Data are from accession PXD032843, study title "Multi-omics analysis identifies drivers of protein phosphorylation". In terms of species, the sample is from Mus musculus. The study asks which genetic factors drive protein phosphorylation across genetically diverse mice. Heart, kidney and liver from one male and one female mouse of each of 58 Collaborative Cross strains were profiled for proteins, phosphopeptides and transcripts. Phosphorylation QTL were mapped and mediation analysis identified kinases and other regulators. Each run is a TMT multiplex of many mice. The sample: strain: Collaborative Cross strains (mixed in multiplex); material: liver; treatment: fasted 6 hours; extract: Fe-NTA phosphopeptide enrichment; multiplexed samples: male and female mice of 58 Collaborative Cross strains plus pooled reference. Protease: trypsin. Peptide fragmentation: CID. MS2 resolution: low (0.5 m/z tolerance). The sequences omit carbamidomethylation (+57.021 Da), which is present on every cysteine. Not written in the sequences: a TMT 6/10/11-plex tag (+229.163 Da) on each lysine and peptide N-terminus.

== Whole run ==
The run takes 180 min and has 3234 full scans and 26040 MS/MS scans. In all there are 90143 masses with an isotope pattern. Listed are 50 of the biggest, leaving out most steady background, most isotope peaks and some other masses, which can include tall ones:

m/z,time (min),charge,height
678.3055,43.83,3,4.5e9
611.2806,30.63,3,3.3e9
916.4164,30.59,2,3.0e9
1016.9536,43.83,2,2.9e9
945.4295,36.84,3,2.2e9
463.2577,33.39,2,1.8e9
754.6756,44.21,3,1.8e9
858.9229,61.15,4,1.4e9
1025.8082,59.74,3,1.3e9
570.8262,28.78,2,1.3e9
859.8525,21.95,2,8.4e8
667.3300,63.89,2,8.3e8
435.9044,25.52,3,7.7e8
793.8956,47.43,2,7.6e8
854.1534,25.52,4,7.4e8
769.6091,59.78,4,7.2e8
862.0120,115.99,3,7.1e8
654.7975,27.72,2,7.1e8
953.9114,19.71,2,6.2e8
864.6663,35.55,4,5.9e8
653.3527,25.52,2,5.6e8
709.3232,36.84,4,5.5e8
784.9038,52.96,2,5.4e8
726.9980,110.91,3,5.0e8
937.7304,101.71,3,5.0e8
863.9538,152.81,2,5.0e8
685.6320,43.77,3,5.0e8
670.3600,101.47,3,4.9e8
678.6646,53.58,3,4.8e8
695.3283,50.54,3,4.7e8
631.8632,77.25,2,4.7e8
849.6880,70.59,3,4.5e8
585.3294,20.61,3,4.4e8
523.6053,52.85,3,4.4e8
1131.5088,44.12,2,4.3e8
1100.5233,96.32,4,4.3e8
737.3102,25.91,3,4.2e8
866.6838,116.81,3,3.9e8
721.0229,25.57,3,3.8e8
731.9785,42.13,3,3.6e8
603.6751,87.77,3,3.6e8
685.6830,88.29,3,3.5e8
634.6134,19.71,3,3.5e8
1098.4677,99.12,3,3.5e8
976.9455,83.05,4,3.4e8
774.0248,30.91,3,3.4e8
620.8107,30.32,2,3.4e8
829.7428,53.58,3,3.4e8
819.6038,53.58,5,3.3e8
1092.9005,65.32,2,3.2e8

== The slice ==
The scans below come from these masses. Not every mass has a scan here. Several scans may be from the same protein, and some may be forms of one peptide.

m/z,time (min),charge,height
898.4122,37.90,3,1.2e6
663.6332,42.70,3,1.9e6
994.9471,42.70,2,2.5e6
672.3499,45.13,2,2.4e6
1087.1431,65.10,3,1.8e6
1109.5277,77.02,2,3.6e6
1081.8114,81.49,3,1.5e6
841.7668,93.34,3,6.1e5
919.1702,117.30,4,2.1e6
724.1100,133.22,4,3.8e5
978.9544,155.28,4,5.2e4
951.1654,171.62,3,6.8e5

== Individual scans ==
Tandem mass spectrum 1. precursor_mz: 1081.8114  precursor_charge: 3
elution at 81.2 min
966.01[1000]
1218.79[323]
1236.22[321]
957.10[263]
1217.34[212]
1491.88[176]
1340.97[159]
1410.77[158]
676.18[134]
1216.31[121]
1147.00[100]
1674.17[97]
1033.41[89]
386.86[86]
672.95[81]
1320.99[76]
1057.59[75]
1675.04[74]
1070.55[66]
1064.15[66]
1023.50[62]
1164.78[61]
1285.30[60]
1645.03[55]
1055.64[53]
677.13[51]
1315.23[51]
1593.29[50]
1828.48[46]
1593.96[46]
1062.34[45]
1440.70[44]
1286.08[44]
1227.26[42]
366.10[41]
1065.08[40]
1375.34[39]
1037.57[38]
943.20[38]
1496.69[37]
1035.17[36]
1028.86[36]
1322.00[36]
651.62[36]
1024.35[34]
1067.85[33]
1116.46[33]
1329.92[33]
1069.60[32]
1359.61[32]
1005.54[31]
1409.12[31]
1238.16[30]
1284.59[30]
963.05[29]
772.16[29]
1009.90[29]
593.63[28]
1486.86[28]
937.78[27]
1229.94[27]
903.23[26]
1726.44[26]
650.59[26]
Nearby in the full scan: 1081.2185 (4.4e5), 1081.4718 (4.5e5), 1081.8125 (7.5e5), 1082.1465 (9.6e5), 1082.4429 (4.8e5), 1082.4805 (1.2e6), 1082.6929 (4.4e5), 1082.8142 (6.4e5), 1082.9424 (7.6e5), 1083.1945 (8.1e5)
Possible peptides:
- TVMDGGLESDGPNMT[+79.9663]ENGLEDESRPQR: long shot
- TVMDGGLES[+79.9663]DGPNMTENGLEDESRPQR: long shot
- TVMDGGLESDGPNMTENGLEDES[+79.9663]RPQR: long shot
Too few site-determining ions to place the modification firmly.
From: FMR1 autosomal homolog 2 (Fxr2, A0A991EKZ2)
Peaks accounted for, assuming the first: 966.01 y26-H2O 3+, 1218.79 y21-H2O 2+, 676.18 b4, 386.86 y6 2+, 1057.59 y19-H3PO4 2+, 677.13 b4 13C, 1005.54 y17 2+, 1284.59 y23 2+

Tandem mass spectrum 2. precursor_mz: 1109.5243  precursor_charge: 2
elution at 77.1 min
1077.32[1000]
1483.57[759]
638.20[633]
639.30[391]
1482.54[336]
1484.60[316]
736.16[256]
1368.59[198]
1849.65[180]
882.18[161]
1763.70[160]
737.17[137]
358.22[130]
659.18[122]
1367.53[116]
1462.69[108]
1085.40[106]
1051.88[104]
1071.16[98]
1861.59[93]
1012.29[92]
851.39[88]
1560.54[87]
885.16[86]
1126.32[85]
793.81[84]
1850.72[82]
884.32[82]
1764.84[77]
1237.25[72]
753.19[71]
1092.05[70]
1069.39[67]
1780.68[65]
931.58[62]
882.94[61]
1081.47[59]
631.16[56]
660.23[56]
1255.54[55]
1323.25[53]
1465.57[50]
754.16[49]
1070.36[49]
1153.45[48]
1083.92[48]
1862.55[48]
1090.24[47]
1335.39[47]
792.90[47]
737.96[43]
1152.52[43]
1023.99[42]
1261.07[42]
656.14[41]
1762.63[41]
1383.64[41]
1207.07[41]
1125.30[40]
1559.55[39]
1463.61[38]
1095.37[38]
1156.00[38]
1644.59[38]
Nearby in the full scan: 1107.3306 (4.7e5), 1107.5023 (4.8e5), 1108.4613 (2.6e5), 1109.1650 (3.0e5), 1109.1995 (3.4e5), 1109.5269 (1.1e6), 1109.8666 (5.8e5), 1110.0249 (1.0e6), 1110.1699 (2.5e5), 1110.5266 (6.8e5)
Possible peptides:
- QPGFPQPSPSDDPSLS[+79.9663]PR: likely
- QPGFPQPSPSDDPS[+79.9663]LSPR: long shot
Too few site-determining ions to place the modification firmly.
From: Protein phosphatase 1 regulatory subunit 14A (Ppp1r14a, Q91VC7)
Peaks accounted for, assuming the first: 638.20 y6-H3PO4, 1482.54 b12, 736.16 y6, 882.18 y17-H3PO4 2+ or y16 2+, 1763.70 y16, 737.17 y6 13C, 358.22 b1, 659.18 b4, 1367.53 b11, 1462.69 y13, 851.39 y7, 884.32 b6, 1764.84 y16 13C, 753.19 y7-H3PO4, 660.23 b4 13C, 1465.57 b12-NH3, 1559.55 y14, 1463.61 y13 13C

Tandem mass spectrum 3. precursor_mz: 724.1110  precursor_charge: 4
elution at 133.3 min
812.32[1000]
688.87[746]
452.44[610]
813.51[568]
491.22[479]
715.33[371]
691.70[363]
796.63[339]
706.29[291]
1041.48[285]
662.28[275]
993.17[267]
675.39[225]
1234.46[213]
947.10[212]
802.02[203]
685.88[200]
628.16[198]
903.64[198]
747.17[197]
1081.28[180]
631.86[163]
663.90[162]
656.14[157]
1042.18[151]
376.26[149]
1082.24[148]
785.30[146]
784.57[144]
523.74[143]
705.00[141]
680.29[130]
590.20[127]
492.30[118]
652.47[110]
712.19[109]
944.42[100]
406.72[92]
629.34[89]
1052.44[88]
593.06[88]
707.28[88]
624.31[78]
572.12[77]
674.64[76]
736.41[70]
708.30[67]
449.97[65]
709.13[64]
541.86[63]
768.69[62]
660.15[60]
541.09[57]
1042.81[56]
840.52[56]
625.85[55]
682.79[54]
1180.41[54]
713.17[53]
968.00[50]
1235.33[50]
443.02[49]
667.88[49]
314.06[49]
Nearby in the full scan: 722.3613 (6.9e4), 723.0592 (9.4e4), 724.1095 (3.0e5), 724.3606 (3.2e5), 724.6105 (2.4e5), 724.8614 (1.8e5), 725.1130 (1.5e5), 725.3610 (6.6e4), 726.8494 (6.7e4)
Possible peptides:
- AIVDALPPPCES[+79.9663]ACSLPTDVDK: likely
- AIVDALPPPCESACS[+79.9663]LPTDVDK: long shot
Too few site-determining ions to place the modification firmly.
From: Inorganic pyrophosphatase (Ppa1, Q9D819)
Peaks accounted for, assuming the first: 812.32 b6, 452.44 y6 2+, 813.51 b6 13C, 491.22 y2, 1041.48 y16 2+, 993.17 y15 2+, 947.10 b16-H3PO4 2+, 628.16 b4, 376.26 y1, 590.20 y3, 492.30 y2 13C, 944.42 y14 2+, 629.34 b4 13C, 572.12 y3-H2O, 667.88 y10 2+

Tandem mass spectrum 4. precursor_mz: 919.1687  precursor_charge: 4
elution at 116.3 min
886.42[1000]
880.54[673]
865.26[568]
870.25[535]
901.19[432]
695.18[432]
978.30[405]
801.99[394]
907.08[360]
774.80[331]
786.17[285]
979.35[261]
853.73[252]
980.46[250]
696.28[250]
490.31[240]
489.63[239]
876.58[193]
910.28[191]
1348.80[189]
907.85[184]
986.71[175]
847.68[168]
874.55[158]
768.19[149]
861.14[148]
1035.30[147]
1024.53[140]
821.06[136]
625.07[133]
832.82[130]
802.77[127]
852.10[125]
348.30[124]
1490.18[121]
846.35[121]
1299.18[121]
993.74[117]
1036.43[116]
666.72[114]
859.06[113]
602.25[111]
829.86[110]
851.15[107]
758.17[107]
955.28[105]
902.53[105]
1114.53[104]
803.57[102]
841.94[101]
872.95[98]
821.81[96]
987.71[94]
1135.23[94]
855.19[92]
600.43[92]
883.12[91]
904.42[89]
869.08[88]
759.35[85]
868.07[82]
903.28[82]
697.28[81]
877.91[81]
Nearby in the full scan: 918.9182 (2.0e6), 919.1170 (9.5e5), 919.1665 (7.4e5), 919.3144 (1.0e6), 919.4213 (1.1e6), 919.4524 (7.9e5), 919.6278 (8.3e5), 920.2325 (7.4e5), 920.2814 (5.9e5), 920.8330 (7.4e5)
Possible peptides:
- DPDSNPYS[+79.9663]LLDTSEPEPPVDSEPGEPPPASAR isolated at M+2: long shot
- DPDSNPYSLLDTS[+79.9663]EPEPPVDSEPGEPPPASAR isolated at M+2: long shot
- DPDSNPY[+79.9663]SLLDTSEPEPPVDSEPGEPPPASAR isolated at M+2: long shot
- DPDS[+79.9663]NPYSLLDTSEPEPPVDSEPGEPPPASAR isolated at M+2: long shot
Too few site-determining ions to place the modification firmly.
From: FMR1 autosomal homolog 2 (Fxr2, A0A991EKZ2), if the peptide is right
Peaks accounted for, assuming the first: 695.18 y7, 978.30 y10, 801.99 y16 2+, 979.35 y10 13C, 696.28 y7 13C, 986.71 b16-H3PO4 2+, 1035.30 b17-H3PO4 2+ or b16 2+, 348.30 y7 2+, 758.17 b5

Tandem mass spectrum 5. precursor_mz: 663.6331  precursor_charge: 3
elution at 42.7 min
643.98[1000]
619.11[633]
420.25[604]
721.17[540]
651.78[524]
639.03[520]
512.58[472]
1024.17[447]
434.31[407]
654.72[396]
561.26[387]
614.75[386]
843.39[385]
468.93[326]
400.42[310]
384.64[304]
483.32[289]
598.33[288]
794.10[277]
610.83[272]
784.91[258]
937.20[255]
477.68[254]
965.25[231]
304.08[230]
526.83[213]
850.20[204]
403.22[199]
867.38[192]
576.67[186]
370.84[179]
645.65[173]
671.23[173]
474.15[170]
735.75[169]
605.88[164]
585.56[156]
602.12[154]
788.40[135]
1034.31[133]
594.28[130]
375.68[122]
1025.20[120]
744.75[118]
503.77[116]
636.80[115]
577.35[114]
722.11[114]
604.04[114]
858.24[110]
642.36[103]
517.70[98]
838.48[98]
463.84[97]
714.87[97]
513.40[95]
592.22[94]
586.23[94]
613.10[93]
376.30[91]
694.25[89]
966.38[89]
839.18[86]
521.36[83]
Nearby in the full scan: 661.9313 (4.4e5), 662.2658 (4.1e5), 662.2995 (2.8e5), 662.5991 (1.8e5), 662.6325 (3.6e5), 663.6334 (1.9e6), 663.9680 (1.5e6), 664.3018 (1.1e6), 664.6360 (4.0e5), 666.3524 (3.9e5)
Possible peptides:
- DGSIS[+79.9663]PVSSECSAVER: very likely
From: Zinc finger and BTB domain-containing protein 44 (Zbtb44, Q8R0A2)
Peaks accounted for: 721.17 y6, 512.58 y9 2+, 1024.17 y9, 561.26 y5, 843.39 b14 2+, 468.93 y8 2+, 610.83 y11 2+, 937.20 y8, 477.68 b8-H3PO4 2+, 965.25 b7, 304.08 y2, 526.83 b8 2+, 850.20 y7, 403.22 y3, 867.38 b7-H3PO4, 671.23 b5-H3PO4, 474.15 y4, 585.56 b10-H3PO4 2+, 602.12 b4, 1025.20 y9 13C, 744.75 b13-H3PO4 2+, 722.11 y6 13C, 714.87 b11 2+, 694.25 y12 2+, 966.38 b7 13C, 521.36 b9-H3PO4 2+

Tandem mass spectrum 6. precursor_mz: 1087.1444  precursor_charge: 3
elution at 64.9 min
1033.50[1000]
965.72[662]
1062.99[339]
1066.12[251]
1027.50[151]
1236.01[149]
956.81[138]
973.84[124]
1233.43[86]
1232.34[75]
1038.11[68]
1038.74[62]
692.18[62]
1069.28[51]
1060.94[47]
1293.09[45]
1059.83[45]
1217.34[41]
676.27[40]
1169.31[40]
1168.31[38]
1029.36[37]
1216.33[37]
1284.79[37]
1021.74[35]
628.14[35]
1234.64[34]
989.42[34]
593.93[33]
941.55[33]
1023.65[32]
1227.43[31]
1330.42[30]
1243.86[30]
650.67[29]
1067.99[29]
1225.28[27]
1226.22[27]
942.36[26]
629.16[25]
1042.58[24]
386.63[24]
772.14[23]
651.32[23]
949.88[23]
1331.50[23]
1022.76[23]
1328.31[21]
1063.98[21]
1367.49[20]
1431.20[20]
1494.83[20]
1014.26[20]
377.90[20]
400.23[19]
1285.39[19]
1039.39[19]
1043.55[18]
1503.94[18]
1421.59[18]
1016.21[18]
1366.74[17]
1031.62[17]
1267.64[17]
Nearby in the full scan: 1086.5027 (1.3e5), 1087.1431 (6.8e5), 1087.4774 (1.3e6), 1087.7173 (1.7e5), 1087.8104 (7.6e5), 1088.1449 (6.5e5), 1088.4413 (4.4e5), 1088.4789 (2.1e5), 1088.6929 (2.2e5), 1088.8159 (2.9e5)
Possible peptides:
- TVM[+15.9949]DGGLES[+79.9663]DGPNMTENGLEDESRPQR: likely
From: FMR1 autosomal homolog 2 (Fxr2, A0A991EKZ2), if the peptide is right
Peaks accounted for: 965.72 y17 2+, 1066.12 b18 2+, 956.81 y17-H2O 2+ or y17-NH3 2+, 1293.09 y24-H3PO4 2+, 1284.79 y23 2+, 593.93 y10 2+, 1227.43 y21 2+, 1330.42 b10, 1331.50 b10 13C

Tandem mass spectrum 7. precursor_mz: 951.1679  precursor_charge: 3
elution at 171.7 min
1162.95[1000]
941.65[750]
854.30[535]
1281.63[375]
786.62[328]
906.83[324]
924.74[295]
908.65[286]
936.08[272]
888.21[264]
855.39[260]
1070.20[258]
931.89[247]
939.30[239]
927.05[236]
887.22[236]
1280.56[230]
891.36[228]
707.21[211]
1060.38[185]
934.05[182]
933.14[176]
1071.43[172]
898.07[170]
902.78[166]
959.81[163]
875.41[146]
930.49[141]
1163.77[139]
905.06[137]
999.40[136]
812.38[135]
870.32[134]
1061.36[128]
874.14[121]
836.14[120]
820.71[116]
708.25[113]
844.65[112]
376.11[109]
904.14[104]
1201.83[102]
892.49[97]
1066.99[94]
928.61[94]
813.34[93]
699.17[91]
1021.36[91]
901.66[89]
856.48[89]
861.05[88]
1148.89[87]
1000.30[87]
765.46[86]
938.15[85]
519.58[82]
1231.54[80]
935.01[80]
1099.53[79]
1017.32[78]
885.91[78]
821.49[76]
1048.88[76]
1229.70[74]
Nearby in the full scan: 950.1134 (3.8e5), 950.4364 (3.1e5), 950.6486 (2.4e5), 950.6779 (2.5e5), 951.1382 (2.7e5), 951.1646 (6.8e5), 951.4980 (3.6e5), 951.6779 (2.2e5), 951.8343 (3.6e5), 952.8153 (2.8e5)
Possible peptides:
- GAEVLLEEPLPLETAGES[+79.9663]PSFK: very likely
From: Zinc finger protein 263 (Znf263, Q8CF60)
Peaks accounted for: 941.65 b7, 786.62 y12 2+, 906.83 y15-H3PO4 2+, 1280.56 b10, 891.36 y14 2+, 707.21 y4, 1060.38 y7, 812.38 b6, 1061.36 y7 13C, 874.14 y5, 708.25 y4 13C, 376.11 y1, 699.17 b5, 861.05 b14 2+, 1229.70 b21-H2O 2+

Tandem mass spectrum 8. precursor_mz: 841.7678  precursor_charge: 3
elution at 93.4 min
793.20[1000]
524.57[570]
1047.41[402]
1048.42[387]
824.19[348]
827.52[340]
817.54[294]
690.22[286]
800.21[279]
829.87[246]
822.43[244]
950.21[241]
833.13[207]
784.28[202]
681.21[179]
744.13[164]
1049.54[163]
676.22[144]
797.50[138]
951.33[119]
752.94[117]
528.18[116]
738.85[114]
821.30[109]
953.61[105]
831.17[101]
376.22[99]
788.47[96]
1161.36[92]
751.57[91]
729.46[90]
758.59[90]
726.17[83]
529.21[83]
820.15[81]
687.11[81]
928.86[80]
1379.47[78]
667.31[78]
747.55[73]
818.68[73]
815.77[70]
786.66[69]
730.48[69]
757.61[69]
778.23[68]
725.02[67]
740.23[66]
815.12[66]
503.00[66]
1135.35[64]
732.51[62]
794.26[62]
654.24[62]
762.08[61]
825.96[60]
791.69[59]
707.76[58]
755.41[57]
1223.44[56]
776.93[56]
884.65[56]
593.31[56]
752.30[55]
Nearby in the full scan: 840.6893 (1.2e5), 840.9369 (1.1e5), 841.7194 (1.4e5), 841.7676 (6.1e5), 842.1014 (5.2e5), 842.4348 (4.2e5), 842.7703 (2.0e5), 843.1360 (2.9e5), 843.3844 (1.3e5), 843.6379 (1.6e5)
Possible peptides:
- NVESVS[+79.9663]PESTHPPVLLPGQAR: toss-up
- SLYSSSPGGAY[+79.9663]VTRSSAVRLR: long shot
The fragments do not clearly separate these candidates.
From: Zinc finger protein 263 (Znf263, Q8CF60), if the peptide is right
Peaks accounted for, assuming the first: 524.57 y10 2+, 1047.41 y10, 827.52 b6-H3PO4 or b13-NH3 2+, 690.22 b11-H3PO4 2+, 800.21 y15 2+, 950.21 y9, 951.33 y9 13C, 528.18 y5, 738.85 b11 2+, 751.57 y14 2+, 687.11 y13 2+, 786.66 b13-H3PO4 2+, 778.23 b12-H2O 2+, 740.23 b5-H2O

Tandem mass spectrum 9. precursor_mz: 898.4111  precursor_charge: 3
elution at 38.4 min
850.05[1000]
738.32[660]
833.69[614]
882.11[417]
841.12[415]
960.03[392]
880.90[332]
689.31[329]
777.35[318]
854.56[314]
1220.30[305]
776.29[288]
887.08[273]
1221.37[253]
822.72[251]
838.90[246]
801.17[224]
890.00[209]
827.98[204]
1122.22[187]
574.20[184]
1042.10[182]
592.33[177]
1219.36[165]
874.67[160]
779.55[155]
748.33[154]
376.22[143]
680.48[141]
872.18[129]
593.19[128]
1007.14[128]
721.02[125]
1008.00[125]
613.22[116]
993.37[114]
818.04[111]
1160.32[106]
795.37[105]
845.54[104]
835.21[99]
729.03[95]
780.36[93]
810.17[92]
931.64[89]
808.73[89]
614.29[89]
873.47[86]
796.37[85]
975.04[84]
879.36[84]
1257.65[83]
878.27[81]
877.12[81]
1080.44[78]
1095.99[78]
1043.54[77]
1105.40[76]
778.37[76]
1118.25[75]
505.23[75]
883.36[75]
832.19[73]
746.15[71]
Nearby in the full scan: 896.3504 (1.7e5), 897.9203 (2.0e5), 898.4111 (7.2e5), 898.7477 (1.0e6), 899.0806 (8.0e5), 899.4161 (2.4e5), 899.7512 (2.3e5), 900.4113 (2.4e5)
Possible peptides:
- TGGPAYGPSSDPST[+79.9663]ASETESEK: toss-up
- TGGPAYGPSSDPSTAS[+79.9663]ETESEK: toss-up
- TGGPAYGPSSDPS[+79.9663]TASETESEK: long shot
Too few site-determining ions to place the modification firmly.
From: FMR1 autosomal homolog 2 (Fxr2, A0A991EKZ2)
Peaks accounted for, assuming the first: 738.32 y11 2+, 833.69 y14-H3PO4 2+ or b7, 882.11 y15-H3PO4 2+ or y14 2+, 689.31 y10 2+ or y11-H3PO4 2+, 776.29 b6, 838.90 y13 2+, 592.33 y3, 1219.36 b11, 779.55 b15-H3PO4 2+, 376.22 y1, 872.18 b16 2+, 613.22 b5, 795.37 y12 2+, 505.23 y2, 746.15 y12-H3PO4 2+

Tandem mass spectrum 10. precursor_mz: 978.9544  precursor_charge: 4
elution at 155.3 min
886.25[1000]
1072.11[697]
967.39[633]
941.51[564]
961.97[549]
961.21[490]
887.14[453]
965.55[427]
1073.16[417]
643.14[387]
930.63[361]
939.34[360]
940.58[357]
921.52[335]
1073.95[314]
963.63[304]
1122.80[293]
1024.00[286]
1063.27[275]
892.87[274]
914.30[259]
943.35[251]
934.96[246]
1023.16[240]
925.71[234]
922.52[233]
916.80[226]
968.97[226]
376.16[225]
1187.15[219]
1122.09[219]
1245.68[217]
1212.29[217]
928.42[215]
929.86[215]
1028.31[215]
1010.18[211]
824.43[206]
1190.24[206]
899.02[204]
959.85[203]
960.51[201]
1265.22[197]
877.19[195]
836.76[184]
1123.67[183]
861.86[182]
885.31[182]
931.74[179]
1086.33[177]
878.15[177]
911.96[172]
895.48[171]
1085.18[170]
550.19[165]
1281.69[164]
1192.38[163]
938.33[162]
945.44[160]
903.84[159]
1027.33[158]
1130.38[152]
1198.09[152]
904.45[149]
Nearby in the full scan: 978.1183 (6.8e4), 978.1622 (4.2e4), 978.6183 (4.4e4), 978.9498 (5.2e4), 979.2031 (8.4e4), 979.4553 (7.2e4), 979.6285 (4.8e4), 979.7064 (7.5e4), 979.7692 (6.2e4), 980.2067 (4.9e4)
Possible peptides:
- YSYPPLVDDDFQTPLCENGPIAS[+79.9663]EDETSSK: toss-up
- YSYPPLVDDDFQT[+79.9663]PLCENGPIASEDETSSK: long shot
- YSYPPLVDDDFQTPLCENGPIASEDET[+79.9663]SSK: long shot
Too few site-determining ions to place the modification firmly.
From: Motile sperm domain-containing protein 2 (Mospd2, Q9CWP6), if the peptide is right
Peaks accounted for, assuming the first: 1072.11 y17 2+, 967.39 y15 2+, 643.14 b3, 1122.80 y18 2+, 1023.16 y17-H3PO4 2+ or y16 2+, 376.16 y1, 1212.29 b19-H2O 2+, 895.48 y6, 550.19 y3

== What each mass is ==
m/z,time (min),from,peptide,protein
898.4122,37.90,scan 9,TGGPAYGPSSDPST[+79.9663]ASETESEK (site uncertain),Fxr2
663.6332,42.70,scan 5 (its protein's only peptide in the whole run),DGSIS[+79.9663]PVSSECSAVER,Zbtb44 (rests on one peptide)
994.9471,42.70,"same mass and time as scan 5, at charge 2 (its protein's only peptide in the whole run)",DGSIS[+79.9663]PVSSECSAVER,Zbtb44 (rests on one peptide)
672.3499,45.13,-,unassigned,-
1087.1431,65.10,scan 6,TVM[+15.9949]DGGLES[+79.9663]DGPNMTENGLEDESRPQR (uncertain),"Fxr2, if the peptide is right"
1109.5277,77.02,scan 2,QPGFPQPSPSDDPSLS[+79.9663]PR (site uncertain),Ppp1r14a
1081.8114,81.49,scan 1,TVMDGGLESDGPNMT[+79.9663]ENGLEDESRPQR (site uncertain),Fxr2
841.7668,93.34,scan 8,NVESVS[+79.9663]PESTHPPVLLPGQAR (only a guess),"Znf263, if the peptide is right"
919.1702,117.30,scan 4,DPDSNPYS[+79.9663]LLDTSEPEPPVDSEPGEPPPASAR isolated at M+2 (only a guess),"Fxr2, if the peptide is right"
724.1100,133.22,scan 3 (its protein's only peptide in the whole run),AIVDALPPPCES[+79.9663]ACSLPTDVDK (site uncertain),Ppa1 (rests on one peptide)
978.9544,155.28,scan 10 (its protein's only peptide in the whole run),YSYPPLVDDDFQTPLCENGPIAS[+79.9663]EDETSSK (uncertain),"Mospd2, if the peptide is right (rests on one peptide)"
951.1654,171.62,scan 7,GAEVLLEEPLPLETAGES[+79.9663]PSFK,Znf263

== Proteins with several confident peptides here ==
- Scans 1 and 9: 2 peptides of FMR1 autosomal homolog 2 (Fxr2, A0A991EKZ2). These scans cover residues 515-536 and 635-661 of its 749 residues. Scans 4 and 6 may belong here too.